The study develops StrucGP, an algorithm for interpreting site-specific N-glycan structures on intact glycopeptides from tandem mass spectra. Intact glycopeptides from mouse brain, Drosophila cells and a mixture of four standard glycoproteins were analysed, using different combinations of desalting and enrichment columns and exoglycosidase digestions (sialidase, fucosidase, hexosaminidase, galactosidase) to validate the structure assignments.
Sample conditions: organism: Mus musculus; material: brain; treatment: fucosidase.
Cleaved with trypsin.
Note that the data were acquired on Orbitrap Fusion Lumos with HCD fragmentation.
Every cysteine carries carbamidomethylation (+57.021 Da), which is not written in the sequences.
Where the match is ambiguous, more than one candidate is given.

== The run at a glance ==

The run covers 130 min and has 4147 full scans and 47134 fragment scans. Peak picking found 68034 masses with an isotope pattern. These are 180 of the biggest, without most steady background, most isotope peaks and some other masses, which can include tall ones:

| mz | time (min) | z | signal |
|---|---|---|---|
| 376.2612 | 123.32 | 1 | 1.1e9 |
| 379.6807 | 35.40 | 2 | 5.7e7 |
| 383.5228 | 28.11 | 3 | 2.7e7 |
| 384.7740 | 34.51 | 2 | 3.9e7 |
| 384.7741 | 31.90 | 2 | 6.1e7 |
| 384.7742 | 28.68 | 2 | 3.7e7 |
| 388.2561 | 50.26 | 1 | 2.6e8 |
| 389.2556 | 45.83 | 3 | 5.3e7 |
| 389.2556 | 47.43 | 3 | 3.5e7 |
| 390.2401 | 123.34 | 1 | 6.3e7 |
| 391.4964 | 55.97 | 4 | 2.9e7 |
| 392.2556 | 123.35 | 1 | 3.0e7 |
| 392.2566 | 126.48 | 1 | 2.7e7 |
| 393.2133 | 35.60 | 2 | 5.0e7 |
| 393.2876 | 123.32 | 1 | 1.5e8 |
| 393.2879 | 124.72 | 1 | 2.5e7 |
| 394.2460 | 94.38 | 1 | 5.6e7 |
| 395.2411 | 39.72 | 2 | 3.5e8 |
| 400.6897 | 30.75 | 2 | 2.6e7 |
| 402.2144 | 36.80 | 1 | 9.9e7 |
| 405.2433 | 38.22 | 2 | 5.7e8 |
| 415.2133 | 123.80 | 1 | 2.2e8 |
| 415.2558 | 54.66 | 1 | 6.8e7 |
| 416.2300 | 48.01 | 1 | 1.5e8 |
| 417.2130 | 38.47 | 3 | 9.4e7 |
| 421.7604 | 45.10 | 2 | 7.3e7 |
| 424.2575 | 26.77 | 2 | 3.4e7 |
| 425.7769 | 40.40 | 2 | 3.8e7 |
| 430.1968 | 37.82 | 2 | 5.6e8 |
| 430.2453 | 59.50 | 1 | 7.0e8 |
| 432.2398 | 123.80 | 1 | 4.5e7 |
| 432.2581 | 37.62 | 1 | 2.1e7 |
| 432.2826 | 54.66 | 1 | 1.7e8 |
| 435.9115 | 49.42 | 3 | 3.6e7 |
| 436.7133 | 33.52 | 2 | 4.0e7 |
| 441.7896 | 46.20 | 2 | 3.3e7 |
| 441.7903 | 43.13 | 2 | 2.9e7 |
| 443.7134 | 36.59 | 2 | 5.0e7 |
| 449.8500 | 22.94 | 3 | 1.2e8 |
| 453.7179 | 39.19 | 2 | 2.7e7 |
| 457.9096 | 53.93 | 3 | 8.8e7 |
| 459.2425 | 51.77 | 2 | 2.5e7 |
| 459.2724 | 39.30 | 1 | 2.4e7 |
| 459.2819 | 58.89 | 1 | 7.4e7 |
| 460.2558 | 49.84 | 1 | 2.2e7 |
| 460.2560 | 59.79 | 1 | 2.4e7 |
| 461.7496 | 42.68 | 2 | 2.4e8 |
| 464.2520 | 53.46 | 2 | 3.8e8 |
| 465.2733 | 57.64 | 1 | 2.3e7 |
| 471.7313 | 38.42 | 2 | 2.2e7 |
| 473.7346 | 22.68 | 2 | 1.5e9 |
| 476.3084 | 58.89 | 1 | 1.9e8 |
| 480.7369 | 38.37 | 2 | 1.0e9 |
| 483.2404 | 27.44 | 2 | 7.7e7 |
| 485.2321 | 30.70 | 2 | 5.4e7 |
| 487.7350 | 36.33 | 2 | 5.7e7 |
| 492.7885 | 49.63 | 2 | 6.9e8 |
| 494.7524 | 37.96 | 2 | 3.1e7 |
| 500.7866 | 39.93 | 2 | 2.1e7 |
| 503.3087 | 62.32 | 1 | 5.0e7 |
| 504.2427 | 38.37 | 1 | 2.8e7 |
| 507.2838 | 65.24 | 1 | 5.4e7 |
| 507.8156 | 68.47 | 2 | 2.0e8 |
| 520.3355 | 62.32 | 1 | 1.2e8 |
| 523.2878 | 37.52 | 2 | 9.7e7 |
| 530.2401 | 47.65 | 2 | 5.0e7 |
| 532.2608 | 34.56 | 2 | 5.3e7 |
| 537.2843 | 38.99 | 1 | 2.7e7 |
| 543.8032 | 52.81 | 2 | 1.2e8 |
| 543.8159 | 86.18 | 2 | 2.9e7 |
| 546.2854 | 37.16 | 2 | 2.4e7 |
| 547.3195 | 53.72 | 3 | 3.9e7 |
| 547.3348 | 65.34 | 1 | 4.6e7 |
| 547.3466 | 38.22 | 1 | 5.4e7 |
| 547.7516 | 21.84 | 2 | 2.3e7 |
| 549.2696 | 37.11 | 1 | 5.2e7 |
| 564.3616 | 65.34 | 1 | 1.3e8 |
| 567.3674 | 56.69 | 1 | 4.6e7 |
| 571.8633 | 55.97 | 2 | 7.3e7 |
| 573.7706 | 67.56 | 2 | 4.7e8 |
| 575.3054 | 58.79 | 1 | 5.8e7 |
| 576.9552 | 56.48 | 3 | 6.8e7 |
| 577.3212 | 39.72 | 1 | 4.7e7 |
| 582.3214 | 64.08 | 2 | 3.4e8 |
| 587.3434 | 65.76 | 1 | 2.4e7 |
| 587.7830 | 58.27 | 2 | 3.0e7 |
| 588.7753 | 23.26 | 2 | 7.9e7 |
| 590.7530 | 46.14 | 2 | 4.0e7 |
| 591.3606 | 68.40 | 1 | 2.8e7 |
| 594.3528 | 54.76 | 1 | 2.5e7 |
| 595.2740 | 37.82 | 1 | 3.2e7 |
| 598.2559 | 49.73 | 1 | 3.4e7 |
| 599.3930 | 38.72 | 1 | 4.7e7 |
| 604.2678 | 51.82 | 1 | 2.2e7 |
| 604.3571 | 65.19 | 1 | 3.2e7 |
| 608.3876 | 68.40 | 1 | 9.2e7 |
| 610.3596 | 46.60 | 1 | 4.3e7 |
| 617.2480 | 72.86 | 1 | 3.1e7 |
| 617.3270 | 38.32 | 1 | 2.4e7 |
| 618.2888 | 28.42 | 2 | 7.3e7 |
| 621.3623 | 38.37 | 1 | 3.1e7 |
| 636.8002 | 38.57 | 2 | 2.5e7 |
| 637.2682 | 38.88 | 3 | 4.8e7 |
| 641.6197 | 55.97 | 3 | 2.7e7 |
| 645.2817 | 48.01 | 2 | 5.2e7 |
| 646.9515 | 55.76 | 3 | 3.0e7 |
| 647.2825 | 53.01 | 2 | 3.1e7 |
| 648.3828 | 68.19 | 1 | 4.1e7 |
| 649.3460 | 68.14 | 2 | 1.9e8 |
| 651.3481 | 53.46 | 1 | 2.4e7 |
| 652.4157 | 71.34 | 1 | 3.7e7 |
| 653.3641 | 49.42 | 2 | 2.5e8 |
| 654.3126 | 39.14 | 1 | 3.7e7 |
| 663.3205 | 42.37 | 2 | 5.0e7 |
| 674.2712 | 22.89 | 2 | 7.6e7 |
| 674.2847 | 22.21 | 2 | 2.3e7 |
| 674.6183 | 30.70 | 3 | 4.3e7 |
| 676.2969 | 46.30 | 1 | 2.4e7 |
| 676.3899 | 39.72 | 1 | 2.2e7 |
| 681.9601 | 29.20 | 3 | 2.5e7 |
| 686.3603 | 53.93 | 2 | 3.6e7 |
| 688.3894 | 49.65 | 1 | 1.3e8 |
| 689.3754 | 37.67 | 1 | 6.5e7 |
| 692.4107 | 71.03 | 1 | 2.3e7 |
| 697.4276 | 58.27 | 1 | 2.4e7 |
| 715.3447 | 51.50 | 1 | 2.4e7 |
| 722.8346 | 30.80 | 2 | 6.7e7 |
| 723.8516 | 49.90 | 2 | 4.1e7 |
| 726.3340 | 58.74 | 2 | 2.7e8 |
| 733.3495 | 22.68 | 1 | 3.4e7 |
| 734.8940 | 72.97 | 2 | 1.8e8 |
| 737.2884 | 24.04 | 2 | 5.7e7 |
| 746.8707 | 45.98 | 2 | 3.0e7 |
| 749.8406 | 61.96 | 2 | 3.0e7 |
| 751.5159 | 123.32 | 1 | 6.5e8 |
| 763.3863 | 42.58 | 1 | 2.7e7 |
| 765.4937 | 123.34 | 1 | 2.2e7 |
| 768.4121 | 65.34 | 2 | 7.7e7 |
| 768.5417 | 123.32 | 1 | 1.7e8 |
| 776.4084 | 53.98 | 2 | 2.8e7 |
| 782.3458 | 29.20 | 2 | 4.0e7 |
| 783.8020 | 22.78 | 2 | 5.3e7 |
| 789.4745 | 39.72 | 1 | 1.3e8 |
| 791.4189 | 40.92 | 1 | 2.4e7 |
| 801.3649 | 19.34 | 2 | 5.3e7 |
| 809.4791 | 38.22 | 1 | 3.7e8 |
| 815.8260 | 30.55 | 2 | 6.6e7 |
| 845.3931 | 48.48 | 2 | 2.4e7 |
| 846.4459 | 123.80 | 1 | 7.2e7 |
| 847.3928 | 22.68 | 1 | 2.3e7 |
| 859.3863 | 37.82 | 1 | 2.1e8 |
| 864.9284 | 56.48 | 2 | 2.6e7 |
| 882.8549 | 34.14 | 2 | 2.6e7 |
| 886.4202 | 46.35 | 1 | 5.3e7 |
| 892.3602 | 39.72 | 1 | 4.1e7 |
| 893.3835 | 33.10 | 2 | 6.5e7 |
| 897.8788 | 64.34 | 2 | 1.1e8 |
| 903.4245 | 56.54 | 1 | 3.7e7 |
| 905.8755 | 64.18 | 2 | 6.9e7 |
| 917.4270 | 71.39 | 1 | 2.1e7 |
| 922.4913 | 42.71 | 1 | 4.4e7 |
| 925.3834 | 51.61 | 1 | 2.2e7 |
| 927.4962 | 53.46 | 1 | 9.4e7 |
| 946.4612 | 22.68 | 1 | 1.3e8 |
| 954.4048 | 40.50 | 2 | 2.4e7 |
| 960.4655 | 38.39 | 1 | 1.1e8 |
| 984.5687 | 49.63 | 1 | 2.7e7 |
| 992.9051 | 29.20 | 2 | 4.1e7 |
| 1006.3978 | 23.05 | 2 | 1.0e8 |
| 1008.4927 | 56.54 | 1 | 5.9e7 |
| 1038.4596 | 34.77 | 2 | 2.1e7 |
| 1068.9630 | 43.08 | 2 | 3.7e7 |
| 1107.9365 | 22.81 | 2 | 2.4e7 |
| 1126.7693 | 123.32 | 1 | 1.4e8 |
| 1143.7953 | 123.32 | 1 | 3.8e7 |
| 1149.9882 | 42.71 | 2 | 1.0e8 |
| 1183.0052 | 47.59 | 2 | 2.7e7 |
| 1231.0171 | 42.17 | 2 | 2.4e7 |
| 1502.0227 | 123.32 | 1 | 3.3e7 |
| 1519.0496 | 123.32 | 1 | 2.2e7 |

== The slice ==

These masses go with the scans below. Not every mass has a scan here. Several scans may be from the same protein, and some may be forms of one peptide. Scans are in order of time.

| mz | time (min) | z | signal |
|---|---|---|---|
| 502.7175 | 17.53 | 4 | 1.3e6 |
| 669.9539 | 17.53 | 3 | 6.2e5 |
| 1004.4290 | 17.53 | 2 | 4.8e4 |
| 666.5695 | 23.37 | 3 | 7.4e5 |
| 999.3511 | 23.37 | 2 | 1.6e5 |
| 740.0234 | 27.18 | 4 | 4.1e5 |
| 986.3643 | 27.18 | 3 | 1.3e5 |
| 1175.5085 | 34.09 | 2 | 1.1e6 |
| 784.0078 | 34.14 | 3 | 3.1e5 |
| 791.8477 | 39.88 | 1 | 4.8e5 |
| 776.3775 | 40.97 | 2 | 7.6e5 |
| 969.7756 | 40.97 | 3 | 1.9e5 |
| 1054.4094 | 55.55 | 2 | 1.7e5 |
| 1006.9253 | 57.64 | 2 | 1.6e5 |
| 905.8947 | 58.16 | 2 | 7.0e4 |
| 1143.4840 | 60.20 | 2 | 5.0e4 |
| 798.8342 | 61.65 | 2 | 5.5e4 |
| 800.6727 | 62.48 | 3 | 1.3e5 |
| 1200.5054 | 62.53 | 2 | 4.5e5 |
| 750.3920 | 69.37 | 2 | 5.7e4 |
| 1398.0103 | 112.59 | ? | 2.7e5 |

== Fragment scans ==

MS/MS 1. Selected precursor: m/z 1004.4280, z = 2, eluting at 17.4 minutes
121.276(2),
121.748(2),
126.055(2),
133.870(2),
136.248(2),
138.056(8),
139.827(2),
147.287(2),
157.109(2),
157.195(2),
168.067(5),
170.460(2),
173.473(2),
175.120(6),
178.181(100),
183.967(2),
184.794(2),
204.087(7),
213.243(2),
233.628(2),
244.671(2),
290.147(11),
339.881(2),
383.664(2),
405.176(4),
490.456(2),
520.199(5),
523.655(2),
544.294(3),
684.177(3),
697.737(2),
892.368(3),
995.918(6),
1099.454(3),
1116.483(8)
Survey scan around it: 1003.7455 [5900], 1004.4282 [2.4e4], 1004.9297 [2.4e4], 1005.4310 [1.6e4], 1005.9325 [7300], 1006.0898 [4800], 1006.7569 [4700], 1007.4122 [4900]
Ranked matches:
- RKEEEEAEDKEDDDDR	90%
Fragment ions:
| m/z | ion |
|---|---|
| 157.109 | y1-H2O |
| 175.120 | y1 |
| 290.147 | y2 |
| 405.176 | y3 |
| 520.199 | y4 |
| 892.368 | y7 |
| 995.918 | parent-NH3++ |
| 1099.454 | b9-NH3 |
| 1116.483 | b9 |

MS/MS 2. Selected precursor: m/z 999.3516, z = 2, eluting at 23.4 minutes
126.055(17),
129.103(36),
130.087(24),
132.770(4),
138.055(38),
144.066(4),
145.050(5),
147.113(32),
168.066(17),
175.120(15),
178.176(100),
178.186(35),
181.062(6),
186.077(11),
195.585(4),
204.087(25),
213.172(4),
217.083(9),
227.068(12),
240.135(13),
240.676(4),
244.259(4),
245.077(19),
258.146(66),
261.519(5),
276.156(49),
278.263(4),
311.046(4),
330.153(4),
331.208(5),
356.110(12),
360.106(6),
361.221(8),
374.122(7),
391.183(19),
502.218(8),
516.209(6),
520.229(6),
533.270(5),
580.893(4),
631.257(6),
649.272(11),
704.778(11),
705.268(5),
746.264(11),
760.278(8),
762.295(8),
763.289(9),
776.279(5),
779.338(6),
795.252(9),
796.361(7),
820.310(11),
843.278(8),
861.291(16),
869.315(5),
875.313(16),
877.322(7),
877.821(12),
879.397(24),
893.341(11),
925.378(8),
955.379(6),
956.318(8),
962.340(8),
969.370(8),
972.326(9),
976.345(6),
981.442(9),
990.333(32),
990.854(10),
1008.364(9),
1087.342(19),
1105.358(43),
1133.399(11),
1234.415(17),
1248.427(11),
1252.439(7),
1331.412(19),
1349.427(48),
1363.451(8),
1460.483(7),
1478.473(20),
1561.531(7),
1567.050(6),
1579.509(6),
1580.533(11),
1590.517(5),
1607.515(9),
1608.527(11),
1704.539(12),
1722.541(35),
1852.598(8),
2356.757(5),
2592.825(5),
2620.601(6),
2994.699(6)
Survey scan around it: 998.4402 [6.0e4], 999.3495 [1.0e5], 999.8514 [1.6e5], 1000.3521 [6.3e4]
Ranked matches:
- EDDDDRDEDEDEEDEK	99%
Fragment ions:
| m/z | ion |
|---|---|
| 129.103 | y1-H2O |
| 130.087 | y1-NH3 |
| 147.113 | y1 |
| 217.083 | a2 |
| 227.068 | b2-H2O |
| 245.077 | b2 |
| 258.146 | y2-H2O |
| 276.156 | y2 |
| 356.110 | int EDE-H2O |
| 360.106 | b3 |
| 374.122 | int EDE |
| 391.183 | y3 |
| 502.218 | y4-H2O |
| 516.209 | int DRDE |
| 520.229 | y4 |
| 631.257 | y5-H2O |
| 649.272 | y5 |
| 704.778 | y11++ |
| 746.264 | b6 |
| 762.295 | y12++ |
| 795.252 | b13-H2O++ |
| 843.278 | b7-H2O |
| 861.291 | b7 |
| 877.322 | y14++ |
| 877.821 | y14++ M+1 |
| 893.341 | y7 |
| 962.340 | a8 |
| 972.326 | b8-H2O |
| 990.333 | b8 |
| 1008.364 | y8 |
| 1087.342 | b9-H2O |
| 1105.358 | b9 |
| 1234.415 | b10 |
| 1252.439 | y10 |
| 1331.412 | b11-H2O |
| 1349.427 | b11 |
| 1460.483 | b12-H2O |
| 1478.473 | b12 |
| 1607.515 | b13 |
| 1608.527 | b13 M+1 |
| 1704.539 | b14-H2O |
| 1722.541 | b14 |

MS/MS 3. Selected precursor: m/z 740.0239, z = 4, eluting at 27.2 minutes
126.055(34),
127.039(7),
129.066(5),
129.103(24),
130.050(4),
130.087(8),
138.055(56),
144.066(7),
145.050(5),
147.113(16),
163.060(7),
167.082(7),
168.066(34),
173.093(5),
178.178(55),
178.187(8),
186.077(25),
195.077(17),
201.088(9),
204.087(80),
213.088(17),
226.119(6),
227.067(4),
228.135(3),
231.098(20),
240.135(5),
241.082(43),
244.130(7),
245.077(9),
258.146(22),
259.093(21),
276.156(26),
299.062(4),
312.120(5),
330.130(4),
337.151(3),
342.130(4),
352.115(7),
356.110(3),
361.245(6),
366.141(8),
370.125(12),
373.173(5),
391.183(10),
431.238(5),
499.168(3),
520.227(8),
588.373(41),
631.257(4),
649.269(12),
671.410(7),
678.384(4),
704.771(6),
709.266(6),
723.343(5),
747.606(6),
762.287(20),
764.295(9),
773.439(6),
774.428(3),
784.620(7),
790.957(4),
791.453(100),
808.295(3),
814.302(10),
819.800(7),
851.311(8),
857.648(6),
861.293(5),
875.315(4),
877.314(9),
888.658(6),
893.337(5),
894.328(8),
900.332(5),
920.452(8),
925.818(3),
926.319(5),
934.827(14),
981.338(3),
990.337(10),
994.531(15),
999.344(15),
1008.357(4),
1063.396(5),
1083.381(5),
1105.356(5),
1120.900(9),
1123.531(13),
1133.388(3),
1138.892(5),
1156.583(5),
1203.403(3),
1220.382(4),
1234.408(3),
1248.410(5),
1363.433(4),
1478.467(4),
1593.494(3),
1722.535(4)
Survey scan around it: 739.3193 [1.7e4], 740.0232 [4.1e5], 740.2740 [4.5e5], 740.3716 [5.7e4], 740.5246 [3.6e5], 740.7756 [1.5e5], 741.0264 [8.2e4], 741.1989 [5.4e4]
Against scan 2, the neutral mass is about 959.38 Da heavier. The peaks in common include scan 2's y3, y4, y5, y7, y8, y11++, y12++ and y14++.
Ranked matches:
- EEEEAEDKEDDDDRDEDEDEEDEK	99%
Fragment ions:
| m/z | ion |
|---|---|
| 129.103 | y1-H2O |
| 130.087 | y1-NH3 |
| 147.113 | y1 |
| 231.098 | a2 |
| 241.082 | b2-H2O |
| 258.146 | y2-H2O |
| 259.093 | b2 |
| 276.156 | y2 |
| 312.120 | int EEA-H2O |
| 330.130 | int EEA |
| 370.125 | b3-H2O |
| 373.173 | y3-H2O |
| 391.183 | y3 |
| 499.168 | b4-H2O |
| 520.227 | y4 |
| 631.257 | y5-H2O |
| 649.269 | y5 |
| 704.771 | y11++ |
| 709.266 | y17+++ |
| 747.606 | y18+++ |
| 762.287 | y12++ |
| 764.295 | y6 |
| 814.302 | y20+++ |
| 819.800 | y13++ |
| 877.314 | y14++ |
| 893.337 | y7 |
| 900.332 | y22+++ |
| 925.818 | y15-H2O++ |
| 926.319 | y15-NH3++ |
| 934.827 | y15++ |
| 999.344 | y16++ |
| 1008.357 | y8 |
| 1063.396 | y17++ |
| 1120.900 | y18++ |

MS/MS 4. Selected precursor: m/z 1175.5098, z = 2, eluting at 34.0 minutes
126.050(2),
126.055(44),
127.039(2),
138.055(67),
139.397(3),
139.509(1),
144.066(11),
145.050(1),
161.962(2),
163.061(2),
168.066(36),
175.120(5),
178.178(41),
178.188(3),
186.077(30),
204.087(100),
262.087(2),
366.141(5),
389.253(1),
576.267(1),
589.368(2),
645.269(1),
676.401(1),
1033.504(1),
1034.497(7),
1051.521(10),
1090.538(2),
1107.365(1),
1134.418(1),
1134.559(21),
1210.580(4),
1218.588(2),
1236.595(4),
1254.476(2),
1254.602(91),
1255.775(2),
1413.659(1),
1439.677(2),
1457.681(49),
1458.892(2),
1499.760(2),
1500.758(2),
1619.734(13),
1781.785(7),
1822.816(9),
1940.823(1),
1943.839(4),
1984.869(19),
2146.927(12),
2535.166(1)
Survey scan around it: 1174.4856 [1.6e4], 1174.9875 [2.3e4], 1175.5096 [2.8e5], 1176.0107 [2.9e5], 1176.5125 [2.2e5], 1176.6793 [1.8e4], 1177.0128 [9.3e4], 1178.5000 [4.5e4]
Ranked matches:
- TCN(+1298.48)SSLTLR	90%
Fragment ions:
| m/z | ion |
|---|---|
| 138.055 | HexNAc fragment oxonium |
| 144.066 | HexNAc fragment oxonium |
| 168.066 | HexNAc-2H2O oxonium |
| 175.120 | y1 |
| 186.077 | HexNAc-H2O oxonium |
| 204.087 | HexNAc oxonium |
| 262.087 | b2 |
| 366.141 | HexHexNAc oxonium |
| 389.253 | y3 |
| 589.368 | y5 |
| 645.269 | b6-H2O |
| 676.401 | y6 |
| 1051.521 | Y0 |
| 1254.602 | Y1 |
| 1457.681 | Y2 |
| 1619.734 | Y3 |
| 1781.785 | Y4 |
| 1943.839 | Y5 |

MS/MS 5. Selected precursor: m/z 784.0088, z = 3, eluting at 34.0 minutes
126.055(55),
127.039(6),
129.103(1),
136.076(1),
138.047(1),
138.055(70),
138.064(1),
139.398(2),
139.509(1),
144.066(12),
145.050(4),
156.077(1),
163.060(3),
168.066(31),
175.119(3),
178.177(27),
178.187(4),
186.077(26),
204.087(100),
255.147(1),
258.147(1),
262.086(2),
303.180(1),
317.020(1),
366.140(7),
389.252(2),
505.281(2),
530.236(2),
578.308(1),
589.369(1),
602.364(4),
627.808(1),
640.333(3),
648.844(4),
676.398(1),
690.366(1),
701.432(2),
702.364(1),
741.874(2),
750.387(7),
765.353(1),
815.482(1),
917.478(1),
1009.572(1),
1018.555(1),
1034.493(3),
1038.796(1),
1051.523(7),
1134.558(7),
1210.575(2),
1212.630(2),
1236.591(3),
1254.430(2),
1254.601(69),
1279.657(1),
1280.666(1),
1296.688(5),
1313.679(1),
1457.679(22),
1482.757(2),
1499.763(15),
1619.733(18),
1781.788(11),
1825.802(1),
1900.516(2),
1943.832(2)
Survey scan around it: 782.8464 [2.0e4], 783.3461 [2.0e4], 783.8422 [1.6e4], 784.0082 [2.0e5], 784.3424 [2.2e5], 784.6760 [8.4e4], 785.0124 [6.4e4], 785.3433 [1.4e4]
Ranked matches:
- TCN(+1298.48)SSLTLR	90%
Fragment ions:
| m/z | ion |
|---|---|
| 138.055 | HexNAc fragment oxonium |
| 144.066 | HexNAc fragment oxonium |
| 168.066 | HexNAc-2H2O oxonium |
| 175.119 | y1 |
| 186.077 | HexNAc-H2O oxonium |
| 204.087 | HexNAc oxonium |
| 262.086 | b2 |
| 366.140 | HexHexNAc oxonium |
| 389.252 | y3 |
| 589.369 | y5 |
| 627.808 | Y1++ |
| 676.398 | y6 |
| 1051.523 | Y0 |
| 1254.601 | Y1 |
| 1457.679 | Y2 |
| 1619.733 | Y3 |
| 1781.788 | Y4 |
| 1943.832 | Y5 |

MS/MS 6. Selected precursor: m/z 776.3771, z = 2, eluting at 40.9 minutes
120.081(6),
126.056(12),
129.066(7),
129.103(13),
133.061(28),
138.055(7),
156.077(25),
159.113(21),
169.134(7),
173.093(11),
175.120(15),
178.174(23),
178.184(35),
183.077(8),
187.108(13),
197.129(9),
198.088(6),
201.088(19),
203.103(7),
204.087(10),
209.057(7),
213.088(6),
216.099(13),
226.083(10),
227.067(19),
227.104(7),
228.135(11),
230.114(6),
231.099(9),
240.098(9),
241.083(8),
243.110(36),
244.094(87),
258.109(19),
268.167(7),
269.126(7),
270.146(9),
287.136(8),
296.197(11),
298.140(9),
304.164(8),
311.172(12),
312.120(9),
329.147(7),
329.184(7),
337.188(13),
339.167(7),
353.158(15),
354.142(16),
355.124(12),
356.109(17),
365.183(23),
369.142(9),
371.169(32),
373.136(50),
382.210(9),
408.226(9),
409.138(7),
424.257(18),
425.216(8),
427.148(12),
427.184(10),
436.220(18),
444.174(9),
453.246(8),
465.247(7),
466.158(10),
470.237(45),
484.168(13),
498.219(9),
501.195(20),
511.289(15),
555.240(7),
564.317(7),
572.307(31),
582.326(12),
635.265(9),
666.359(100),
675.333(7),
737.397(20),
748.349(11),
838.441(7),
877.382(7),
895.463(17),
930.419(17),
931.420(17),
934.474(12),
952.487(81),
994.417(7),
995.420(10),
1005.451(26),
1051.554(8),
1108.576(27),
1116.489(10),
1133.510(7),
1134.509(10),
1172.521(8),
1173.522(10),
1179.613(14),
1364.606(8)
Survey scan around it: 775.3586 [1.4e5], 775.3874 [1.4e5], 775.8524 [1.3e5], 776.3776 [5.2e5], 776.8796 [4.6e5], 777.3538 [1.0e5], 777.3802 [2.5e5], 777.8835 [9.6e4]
Ranked matches:
- DQEAGVGGTAPVVQSH	99%
Fragment ions:
| m/z | ion |
|---|---|
| 129.066 | int AG |
| 156.077 | y1 |
| 169.134 | int PV-CO |
| 173.093 | int TA |
| 183.077 | int EA-H2O |
| 197.129 | int PV |
| 201.088 | int EA |
| 216.099 | a2 |
| 226.083 | b2-H2O |
| 227.067 | b2-NH3 |
| 228.135 | int VQ |
| 230.114 | int GTA |
| 240.098 | int QE-H2O |
| 243.110 | y2 |
| 244.094 | b2 |
| 258.109 | int QE |
| 268.167 | int APV |
| 270.146 | int TAP |
| 287.136 | int GGTA |
| 296.197 | int PVV |
| 329.147 | int QEA |
| 353.158 | y3-H2O |
| 354.142 | y3-NH3 |
| 355.124 | b3-H2O |
| 356.109 | b3-NH3 |
| 371.169 | y3 |
| 373.136 | b3 |
| 424.257 | int PVVQ |
| 427.148 | b4-NH3 |
| 444.174 | b4 |
| 470.237 | y4 |
| 484.168 | b5-NH3 |
| 501.195 | b5 |
| 511.289 | int PVVQS |
| 666.359 | y6 |
| 737.397 | y7 |
| 838.441 | y8 |
| 895.463 | y9 |
| 934.474 | y10-H2O |
| 952.487 | y10 |
| 1051.554 | y11 |
| 1108.576 | y12 |
| 1179.613 | y13 |

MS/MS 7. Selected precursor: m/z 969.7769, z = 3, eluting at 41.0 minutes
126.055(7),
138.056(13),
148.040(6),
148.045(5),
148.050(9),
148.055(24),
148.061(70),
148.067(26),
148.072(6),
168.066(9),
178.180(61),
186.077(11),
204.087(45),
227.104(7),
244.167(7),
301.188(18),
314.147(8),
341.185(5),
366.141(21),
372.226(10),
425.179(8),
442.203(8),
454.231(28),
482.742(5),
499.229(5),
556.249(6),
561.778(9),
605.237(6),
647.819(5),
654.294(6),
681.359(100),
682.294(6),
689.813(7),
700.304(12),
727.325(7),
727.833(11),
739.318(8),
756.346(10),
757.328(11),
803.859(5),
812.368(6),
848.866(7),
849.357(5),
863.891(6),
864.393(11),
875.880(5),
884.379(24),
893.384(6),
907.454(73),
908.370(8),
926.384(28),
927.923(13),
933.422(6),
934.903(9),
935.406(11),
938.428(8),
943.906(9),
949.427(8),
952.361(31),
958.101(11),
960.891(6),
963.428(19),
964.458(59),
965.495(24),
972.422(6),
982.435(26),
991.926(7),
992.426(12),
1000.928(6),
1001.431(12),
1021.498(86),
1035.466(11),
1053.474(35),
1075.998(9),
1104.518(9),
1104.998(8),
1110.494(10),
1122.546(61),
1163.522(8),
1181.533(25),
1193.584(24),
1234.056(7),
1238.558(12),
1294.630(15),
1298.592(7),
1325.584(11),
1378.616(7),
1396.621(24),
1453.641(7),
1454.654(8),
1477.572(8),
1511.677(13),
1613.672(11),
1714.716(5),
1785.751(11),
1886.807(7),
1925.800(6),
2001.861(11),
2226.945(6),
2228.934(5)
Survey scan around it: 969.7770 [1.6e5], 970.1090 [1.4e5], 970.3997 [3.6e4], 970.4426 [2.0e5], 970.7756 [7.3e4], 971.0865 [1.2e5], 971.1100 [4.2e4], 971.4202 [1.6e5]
Ranked matches:
- GQGAGAGGGSGPGAAGAGSAGCTATGGPEPPDAGPK	99%
Fragment ions:
| m/z | ion |
|---|---|
| 227.104 | int PE |
| 244.167 | y2 |
| 301.188 | y3 |
| 314.147 | b4 |
| 341.185 | y7++ |
| 372.226 | y4 |
| 425.179 | b6-NH3 |
| 442.203 | b6 |
| 454.231 | y9++ |
| 482.742 | y10++ |
| 499.229 | b7 |
| 556.249 | b8 |
| 561.778 | y12++ |
| 647.819 | y14++ |
| 681.359 | y7 |
| 682.294 | b10-H2O |
| 700.304 | b10 |
| 727.833 | y15++ |
| 739.318 | b11-H2O |
| 756.346 | y16++ |
| 757.328 | b11 |
| 863.891 | y19++ |
| 864.393 | y19++ M+1 |
| 893.384 | b13-H2O |
| 907.454 | y9 |
| 927.923 | y21++ |
| 963.428 | y22++ |
| 982.435 | b14 |
| 1021.498 | y11 |
| 1035.466 | b15-H2O |
| 1053.474 | b15 |
| 1075.998 | y25++ |
| 1104.518 | y26++ |
| 1110.494 | b16 |
| 1122.546 | y12 |
| 1163.522 | b17-H2O |
| 1181.533 | b17 |
| 1193.584 | y13 |
| 1238.558 | b18 |
| 1294.630 | y14 |
| 1325.584 | b19 |
| 1378.616 | b20-H2O |
| 1396.621 | b20 |
| 1453.641 | b21 |
| 1454.654 | y15 |
| 1511.677 | y16 |
| 1613.672 | b22 |
| 1714.716 | b23 |
| 1785.751 | b24 |
| 1886.807 | b25 |
| 1925.800 | b26-H2O |
| 2226.945 | b29 |

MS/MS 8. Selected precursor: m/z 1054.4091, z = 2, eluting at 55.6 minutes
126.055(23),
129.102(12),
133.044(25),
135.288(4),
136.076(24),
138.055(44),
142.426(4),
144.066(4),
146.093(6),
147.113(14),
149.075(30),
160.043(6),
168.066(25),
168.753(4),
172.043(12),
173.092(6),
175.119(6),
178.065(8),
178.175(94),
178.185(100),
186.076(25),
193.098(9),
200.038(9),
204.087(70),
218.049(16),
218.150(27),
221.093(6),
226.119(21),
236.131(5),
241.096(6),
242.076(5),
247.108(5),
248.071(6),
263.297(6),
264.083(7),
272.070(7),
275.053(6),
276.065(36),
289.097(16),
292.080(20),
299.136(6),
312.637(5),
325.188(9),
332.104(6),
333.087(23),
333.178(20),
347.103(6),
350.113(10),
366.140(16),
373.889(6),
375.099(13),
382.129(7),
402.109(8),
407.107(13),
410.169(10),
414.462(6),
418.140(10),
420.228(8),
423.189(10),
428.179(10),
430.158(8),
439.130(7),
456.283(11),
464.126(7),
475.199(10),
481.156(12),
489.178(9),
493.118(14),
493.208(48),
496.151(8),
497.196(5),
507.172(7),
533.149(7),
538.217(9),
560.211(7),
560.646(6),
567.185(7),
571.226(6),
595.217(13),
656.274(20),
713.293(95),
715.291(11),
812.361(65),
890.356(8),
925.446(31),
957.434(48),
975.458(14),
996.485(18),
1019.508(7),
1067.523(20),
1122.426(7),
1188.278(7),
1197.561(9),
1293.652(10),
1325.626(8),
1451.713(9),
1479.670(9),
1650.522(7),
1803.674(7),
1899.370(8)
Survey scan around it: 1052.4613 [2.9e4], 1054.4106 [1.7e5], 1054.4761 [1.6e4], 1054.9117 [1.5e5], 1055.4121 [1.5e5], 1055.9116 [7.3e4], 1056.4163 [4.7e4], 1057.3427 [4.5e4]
Ranked matches:
- MCDGCCQEAAIVGYCDAK	99%
Fragment ions:
| m/z | ion |
|---|---|
| 129.102 | y1-H2O |
| 133.044 | imm C(cam) |
| 136.076 | imm Y |
| 147.113 | y1 |
| 218.150 | y2 |
| 264.083 | a2 |
| 292.080 | b2 |
| 333.087 | int CDG |
| 333.178 | y3 |
| 347.103 | int CDA |
| 407.107 | b3 |
| 418.140 | int CQE |
| 439.130 | int YCD |
| 464.126 | b4 |
| 475.199 | y4-H2O |
| 489.178 | int CQEA |
| 493.118 | int CDGC |
| 493.208 | y4 |
| 496.151 | int GYCD |
| 656.274 | y5 |
| 713.293 | y6 |
| 812.361 | y7 |
| 925.446 | y8 |
| 996.485 | y9 |
| 1067.523 | y10 |

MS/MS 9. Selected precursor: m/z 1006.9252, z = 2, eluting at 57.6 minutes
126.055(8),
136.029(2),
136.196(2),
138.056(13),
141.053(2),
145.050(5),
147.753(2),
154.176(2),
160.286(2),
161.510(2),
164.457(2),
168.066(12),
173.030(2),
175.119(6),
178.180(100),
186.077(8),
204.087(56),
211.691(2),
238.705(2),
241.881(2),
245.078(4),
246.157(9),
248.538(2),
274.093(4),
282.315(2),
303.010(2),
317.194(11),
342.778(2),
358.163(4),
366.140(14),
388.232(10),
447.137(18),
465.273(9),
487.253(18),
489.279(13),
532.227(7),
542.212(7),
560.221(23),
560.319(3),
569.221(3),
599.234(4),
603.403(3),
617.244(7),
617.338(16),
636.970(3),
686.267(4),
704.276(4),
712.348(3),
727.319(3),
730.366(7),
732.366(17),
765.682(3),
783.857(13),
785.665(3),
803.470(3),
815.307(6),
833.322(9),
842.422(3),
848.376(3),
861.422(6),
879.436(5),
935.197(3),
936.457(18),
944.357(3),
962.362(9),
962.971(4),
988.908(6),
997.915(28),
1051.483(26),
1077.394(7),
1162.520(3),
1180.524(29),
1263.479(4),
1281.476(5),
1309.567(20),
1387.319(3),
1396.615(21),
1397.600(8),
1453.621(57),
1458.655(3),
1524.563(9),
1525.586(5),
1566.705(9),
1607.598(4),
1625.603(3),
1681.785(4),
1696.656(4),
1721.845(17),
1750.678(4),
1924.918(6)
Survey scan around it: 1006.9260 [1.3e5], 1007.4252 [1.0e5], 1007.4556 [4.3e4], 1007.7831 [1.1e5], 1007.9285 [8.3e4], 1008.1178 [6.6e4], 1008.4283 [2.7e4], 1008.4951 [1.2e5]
Ranked matches:
- SDDELGSEEDGFDGATAAAR	99%
Fragment ions:
| m/z | ion |
|---|---|
| 175.119 | y1 |
| 245.078 | int DE |
| 246.157 | y2 |
| 317.194 | y3 |
| 358.163 | int DEL |
| 388.232 | y4 |
| 447.137 | b4 |
| 489.279 | y5 |
| 532.227 | a5 |
| 542.212 | b5-H2O |
| 560.221 | b5 |
| 560.319 | y6 |
| 599.234 | b6-H2O |
| 617.244 | b6 |
| 617.338 | y7 |
| 686.267 | b7-H2O |
| 704.276 | b7 |
| 727.319 | y15++ |
| 732.366 | y8 |
| 783.857 | y16++ |
| 815.307 | b8-H2O |
| 833.322 | b8 |
| 848.376 | y17++ |
| 861.422 | y9-H2O |
| 879.436 | y9 |
| 936.457 | y10 |
| 944.357 | b9-H2O |
| 962.362 | b9 |
| 997.915 | parent-H2O++ |
| 1051.483 | y11 |
| 1077.394 | b10 |
| 1162.520 | y12-H2O |
| 1180.524 | y12 |
| 1263.479 | b12-H2O |
| 1281.476 | b12 |
| 1309.567 | y13 |
| 1396.615 | y14 |
| 1453.621 | y15 |
| 1524.563 | b15 |
| 1566.705 | y16 |
| 1607.598 | b16-H2O |
| 1625.603 | b16 |
| 1696.656 | b17 |

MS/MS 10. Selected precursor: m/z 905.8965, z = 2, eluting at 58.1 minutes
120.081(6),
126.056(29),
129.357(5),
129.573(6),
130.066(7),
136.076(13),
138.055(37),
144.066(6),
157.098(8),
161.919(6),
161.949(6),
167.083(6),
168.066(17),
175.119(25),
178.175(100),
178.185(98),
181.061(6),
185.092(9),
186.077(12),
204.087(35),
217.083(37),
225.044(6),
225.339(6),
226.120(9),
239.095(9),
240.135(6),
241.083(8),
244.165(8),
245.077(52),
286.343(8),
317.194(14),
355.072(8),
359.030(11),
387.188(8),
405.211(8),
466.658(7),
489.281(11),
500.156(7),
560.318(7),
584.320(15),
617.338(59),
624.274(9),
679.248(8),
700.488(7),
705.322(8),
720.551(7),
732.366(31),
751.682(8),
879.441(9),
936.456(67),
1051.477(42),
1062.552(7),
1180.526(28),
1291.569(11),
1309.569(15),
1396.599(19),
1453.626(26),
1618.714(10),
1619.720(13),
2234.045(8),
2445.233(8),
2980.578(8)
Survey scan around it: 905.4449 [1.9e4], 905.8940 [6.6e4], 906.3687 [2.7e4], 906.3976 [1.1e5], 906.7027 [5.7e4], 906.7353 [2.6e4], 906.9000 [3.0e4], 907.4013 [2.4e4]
Compared with scan 9, this peptide measures about 202.06 Da lighter. Shared peaks include scan 9's y8, y9, y10, y11, y12, y13, y14 and y15. Shifted by that mass: scan 9's b4 to 245.077 (b2 here).
Ranked matches:
- DELGSEEDGFDGATAAAR	99%
Fragment ions:
| m/z | ion |
|---|---|
| 120.081 | imm F |
| 175.119 | y1 |
| 217.083 | a2 |
| 245.077 | b2 |
| 317.194 | y3 |
| 387.188 | int ELGS |
| 489.281 | y5 |
| 560.318 | y6 |
| 617.338 | y7 |
| 732.366 | y8 |
| 879.441 | y9 |
| 936.456 | y10 |
| 1051.477 | y11 |
| 1180.526 | y12 |
| 1291.569 | y13-H2O |
| 1309.569 | y13 |
| 1396.599 | y14 |
| 1453.626 | y15 |

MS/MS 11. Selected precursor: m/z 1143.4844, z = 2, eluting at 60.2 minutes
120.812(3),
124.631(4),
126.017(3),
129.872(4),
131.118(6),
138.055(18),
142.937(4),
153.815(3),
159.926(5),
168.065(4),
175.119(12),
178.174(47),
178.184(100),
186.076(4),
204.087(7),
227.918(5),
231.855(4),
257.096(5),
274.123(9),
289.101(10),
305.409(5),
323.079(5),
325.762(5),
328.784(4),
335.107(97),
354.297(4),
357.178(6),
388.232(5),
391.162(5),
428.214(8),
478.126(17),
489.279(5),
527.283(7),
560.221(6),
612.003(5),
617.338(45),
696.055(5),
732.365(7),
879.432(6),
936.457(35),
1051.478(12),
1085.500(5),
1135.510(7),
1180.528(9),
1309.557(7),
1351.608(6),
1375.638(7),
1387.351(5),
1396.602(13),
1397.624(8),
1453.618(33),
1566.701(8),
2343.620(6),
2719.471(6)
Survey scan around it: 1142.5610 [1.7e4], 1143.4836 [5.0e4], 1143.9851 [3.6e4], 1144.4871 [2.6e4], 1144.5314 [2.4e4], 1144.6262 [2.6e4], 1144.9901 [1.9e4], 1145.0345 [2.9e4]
Relative to scan 9, the neutral mass is about 273.12 Da heavier. Recurring here: that scan's y9, y10, y11, y12, y13, y14, y15 and y16.
Ranked matches:
- ICSDDELGSEEDGFDGATAAAR	99%
Fragment ions:
| m/z | ion |
|---|---|
| 175.119 | y1 |
| 274.123 | b2 |
| 388.232 | y4 |
| 391.162 | int FDGA |
| 478.126 | int CSDD |
| 489.279 | y5 |
| 617.338 | y7 |
| 732.365 | y8 |
| 879.432 | y9 |
| 936.457 | y10 |
| 1051.478 | y11 |
| 1180.528 | y12 |
| 1309.557 | y13 |
| 1396.602 | y14 |
| 1453.618 | y15 |
| 1566.701 | y16 |

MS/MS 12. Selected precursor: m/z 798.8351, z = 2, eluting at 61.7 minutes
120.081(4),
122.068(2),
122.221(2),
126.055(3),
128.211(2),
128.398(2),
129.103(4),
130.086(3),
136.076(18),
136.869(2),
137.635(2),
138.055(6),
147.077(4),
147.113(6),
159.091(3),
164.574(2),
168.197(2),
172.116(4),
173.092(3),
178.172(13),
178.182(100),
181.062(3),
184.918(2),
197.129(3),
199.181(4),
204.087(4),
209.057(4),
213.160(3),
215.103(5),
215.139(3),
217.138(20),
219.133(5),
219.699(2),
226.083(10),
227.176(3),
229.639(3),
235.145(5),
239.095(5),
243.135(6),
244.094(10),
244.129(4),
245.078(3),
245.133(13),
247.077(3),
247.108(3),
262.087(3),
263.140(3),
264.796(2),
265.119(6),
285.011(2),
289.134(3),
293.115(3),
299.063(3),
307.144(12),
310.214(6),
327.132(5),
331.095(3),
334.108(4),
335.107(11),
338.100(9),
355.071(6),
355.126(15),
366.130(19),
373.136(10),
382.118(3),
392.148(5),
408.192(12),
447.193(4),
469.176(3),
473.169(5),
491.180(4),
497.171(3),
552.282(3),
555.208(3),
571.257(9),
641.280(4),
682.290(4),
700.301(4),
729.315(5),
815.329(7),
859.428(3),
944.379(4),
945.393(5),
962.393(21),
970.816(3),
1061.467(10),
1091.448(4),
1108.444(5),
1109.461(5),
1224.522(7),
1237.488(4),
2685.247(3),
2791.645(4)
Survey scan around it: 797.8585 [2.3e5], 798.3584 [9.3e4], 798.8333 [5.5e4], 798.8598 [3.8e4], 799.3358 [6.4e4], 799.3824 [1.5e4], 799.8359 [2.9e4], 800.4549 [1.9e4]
Ranked matches:
- ENEYVFDEYTCK	99%
Fragment ions:
| m/z | ion |
|---|---|
| 120.081 | imm F |
| 129.103 | y1-H2O |
| 130.086 | y1-NH3 |
| 136.076 | imm Y |
| 147.113 | y1 |
| 226.083 | b2-H2O |
| 244.094 | b2 |
| 289.134 | y2-H2O |
| 307.144 | y2 |
| 355.126 | b3-H2O |
| 373.136 | b3 |
| 392.148 | int FDE |
| 408.192 | y3 |
| 555.208 | int FDEY |
| 571.257 | y4 |
| 682.290 | y5-H2O |
| 700.301 | y5 |
| 815.329 | y6 |
| 944.379 | y7-H2O |
| 962.393 | y7 |
| 1061.467 | y8 |
| 1224.522 | y9 |

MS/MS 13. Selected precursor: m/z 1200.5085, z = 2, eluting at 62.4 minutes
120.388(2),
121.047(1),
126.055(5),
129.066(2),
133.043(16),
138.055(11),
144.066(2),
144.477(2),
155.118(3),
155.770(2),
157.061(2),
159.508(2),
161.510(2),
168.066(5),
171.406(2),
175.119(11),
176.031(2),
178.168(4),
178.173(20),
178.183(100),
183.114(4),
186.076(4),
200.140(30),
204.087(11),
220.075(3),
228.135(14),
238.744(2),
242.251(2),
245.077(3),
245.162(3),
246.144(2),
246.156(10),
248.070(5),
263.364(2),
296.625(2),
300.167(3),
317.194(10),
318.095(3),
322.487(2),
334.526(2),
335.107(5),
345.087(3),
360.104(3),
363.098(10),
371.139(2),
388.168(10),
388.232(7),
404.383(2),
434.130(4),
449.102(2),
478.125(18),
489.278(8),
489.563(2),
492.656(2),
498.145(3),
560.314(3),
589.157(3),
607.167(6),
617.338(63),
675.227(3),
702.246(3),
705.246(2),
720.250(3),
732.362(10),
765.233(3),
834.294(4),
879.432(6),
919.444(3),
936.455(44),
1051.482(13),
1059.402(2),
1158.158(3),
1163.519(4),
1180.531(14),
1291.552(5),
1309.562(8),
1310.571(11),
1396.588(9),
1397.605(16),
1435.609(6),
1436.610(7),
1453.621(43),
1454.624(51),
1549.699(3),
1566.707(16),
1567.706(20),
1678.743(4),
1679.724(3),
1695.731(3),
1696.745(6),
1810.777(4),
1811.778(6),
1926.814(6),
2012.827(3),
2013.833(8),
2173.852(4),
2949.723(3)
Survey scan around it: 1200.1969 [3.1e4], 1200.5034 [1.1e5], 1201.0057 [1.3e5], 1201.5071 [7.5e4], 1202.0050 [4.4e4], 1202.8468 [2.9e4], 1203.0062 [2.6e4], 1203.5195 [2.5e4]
Against scan 11, the neutral mass is about 114.05 Da heavier. Recurring here: scan 11's y9, y10, y11, y12, y13, y14, y15 and y16. Shifted by that mass: scan 11's b2 to 388.168 (b3 here).
Ranked matches:
- NICSDDELGSEEDGFDGATAAAR	99%
Fragment ions:
| m/z | ion |
|---|---|
| 129.066 | int GA |
| 133.043 | imm C(cam) |
| 175.119 | y1 |
| 200.140 | a2 |
| 220.075 | int CS-CO |
| 228.135 | b2 |
| 245.077 | int DE |
| 246.156 | y2 |
| 248.070 | int CS |
| 300.167 | y3-NH3 |
| 317.194 | y3 |
| 318.095 | int SDD |
| 345.087 | int CSD-H2O |
| 360.104 | int DDE |
| 363.098 | int CSD |
| 371.139 | b3-NH3 |
| 388.168 | b3 |
| 388.232 | y4 |
| 478.125 | int CSDD |
| 489.278 | y5 |
| 560.314 | y6 |
| 617.338 | y7 |
| 705.246 | b6 |
| 732.362 | y8 |
| 834.294 | b7 |
| 879.432 | y9 |
| 936.455 | y10 |
| 1051.482 | y11 |
| 1180.531 | y12 |
| 1291.552 | y13-H2O |
| 1309.562 | y13 |
| 1310.571 | y13 M+1 |
| 1396.588 | y14 |
| 1435.609 | y15-H2O |
| 1436.610 | y15-NH3 |
| 1453.621 | y15 |
| 1454.624 | y15 M+1 |
| 1566.707 | y16 |
| 1567.706 | y16 M+1 |
| 1695.731 | y17 |
| 1696.745 | y17 M+1 |
| 1810.777 | y18 |
| 1811.778 | y18 M+1 |
| 2012.827 | y20 |

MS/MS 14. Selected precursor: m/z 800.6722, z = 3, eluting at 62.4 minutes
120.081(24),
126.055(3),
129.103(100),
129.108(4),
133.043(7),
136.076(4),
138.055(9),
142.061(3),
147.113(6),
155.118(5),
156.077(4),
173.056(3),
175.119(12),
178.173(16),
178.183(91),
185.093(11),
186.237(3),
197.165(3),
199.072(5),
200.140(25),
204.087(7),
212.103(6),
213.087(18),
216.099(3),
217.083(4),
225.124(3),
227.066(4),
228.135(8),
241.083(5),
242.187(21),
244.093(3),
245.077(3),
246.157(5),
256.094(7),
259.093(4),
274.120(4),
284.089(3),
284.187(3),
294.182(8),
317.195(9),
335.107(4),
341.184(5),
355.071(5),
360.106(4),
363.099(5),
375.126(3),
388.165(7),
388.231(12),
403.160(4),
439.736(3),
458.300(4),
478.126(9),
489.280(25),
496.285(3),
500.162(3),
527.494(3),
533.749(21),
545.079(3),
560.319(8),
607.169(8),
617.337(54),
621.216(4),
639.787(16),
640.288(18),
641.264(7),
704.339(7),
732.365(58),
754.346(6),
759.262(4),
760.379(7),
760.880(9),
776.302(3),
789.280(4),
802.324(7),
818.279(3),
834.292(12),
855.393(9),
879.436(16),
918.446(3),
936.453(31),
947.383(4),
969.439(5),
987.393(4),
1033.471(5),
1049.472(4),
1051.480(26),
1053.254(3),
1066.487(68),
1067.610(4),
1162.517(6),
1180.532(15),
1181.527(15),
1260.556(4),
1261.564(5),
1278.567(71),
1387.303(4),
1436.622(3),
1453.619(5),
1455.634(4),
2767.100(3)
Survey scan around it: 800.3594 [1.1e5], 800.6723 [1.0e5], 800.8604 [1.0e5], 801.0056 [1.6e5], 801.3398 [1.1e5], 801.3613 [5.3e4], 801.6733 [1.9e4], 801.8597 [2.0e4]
The same neutral mass as scan 13, at another charge and at about the same time. Recurring here: scan 13's y6, y7, y8, y9, y10, y11, y12 and y15.
Ranked matches:
- NICSDDELGSEEDGFDGATAAAR	99%
Fragment ions:
| m/z | ion |
|---|---|
| 120.081 | imm F |
| 133.043 | imm C(cam) |
| 175.119 | y1 |
| 200.140 | a2 |
| 228.135 | b2 |
| 244.093 | int DGA |
| 246.157 | y2 |
| 317.195 | y3 |
| 360.106 | int DDE |
| 363.099 | int CSD |
| 388.165 | b3 |
| 388.231 | y4 |
| 478.126 | int CSDD |
| 489.280 | y5 |
| 560.319 | y6 |
| 617.337 | y7 |
| 732.365 | y8 |
| 834.292 | b7 |
| 879.436 | y9 |
| 918.446 | y10-H2O |
| 936.453 | y10 |
| 947.383 | b8 |
| 1033.471 | y11-H2O |
| 1051.480 | y11 |
| 1162.517 | y12-H2O |
| 1180.532 | y12 |
| 1181.527 | y12 M+1 |
| 1453.619 | y15 |

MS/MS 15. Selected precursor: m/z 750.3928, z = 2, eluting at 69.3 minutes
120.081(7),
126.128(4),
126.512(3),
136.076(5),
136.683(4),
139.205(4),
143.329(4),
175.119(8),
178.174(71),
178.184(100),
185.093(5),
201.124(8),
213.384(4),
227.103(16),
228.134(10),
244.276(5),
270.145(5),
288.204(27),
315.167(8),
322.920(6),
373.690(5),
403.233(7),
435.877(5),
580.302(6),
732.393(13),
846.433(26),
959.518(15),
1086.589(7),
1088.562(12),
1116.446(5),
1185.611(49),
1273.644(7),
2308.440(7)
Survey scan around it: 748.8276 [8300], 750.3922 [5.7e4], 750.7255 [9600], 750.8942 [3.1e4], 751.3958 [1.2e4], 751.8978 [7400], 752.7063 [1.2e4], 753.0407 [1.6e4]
Ranked matches:
- GGLSPEINTLDDIR	99%
Fragment ions:
| m/z | ion |
|---|---|
| 175.119 | y1 |
| 228.134 | b3 |
| 288.204 | y2 |
| 315.167 | b4 |
| 403.233 | y3 |
| 732.393 | y6 |
| 846.433 | y7 |
| 959.518 | y8 |
| 1088.562 | y9 |
| 1185.611 | y10 |

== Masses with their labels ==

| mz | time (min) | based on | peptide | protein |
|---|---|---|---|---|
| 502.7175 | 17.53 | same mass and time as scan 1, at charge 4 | RKEEEEAEDKEDDDDR | Calr |
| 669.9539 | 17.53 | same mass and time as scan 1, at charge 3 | RKEEEEAEDKEDDDDR | Calr |
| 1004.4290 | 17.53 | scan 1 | RKEEEEAEDKEDDDDR | Calr |
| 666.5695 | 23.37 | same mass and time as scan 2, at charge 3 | EDDDDRDEDEDEEDEK | Calr |
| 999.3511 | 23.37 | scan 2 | EDDDDRDEDEDEEDEK | Calr |
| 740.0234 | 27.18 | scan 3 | EEEEAEDKEDDDDRDEDEDEEDEK | Calr |
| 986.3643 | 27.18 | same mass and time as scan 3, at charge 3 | EEEEAEDKEDDDDRDEDEDEEDEK | Calr |
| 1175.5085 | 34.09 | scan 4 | TCN(+1298.48)SSLTLR | Grm5 |
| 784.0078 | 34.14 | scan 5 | TCN(+1298.48)SSLTLR | Grm5 |
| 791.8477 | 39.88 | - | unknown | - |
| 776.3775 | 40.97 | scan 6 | DQEAGVGGTAPVVQSH | Cep170b |
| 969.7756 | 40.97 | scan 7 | GQGAGAGGGSGPGAAGAGSAGCTATGGPEPPDAGPK | Grm5 |
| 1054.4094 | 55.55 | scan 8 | MCDGCCQEAAIVGYCDAK | Pfn2 |
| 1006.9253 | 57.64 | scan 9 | SDDELGSEEDGFDGATAAAR | Ppp3ca (or a close relative) |
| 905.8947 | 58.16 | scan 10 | DELGSEEDGFDGATAAAR | Ppp3ca (or a close relative) |
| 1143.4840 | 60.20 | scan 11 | ICSDDELGSEEDGFDGATAAAR | Ppp3ca (or a close relative) |
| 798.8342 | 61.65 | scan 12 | ENEYVFDEYTCK | Grm5 |
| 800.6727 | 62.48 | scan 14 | NICSDDELGSEEDGFDGATAAAR | Ppp3ca |
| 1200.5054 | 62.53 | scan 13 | NICSDDELGSEEDGFDGATAAAR | Ppp3ca |
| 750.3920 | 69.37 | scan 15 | GGLSPEINTLDDIR | Ppp3ca |
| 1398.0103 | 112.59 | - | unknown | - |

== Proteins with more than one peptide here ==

- Scans 1, 2 and 3: 3 peptides of Calreticulin (Calr, P14211). These scans cover residues 376-401 of its 416 residues.
- Scans 4, 5, 7 and 12: 3 peptides of Metabotropic glutamate receptor 5 (Grm5, Q3UVX5). These scans cover residues 379-387, 538-549 and 959-994 of its 1203 residues.
- Scans 9, 10, 11, 13, 14 and 15: 5 peptides of Protein phosphatase 3 catalytic subunit alpha (Ppp3ca, P63328). These scans cover residues 200-213 and 370-392 of its 521 residues. 3 of the peptides could also come from a close relative.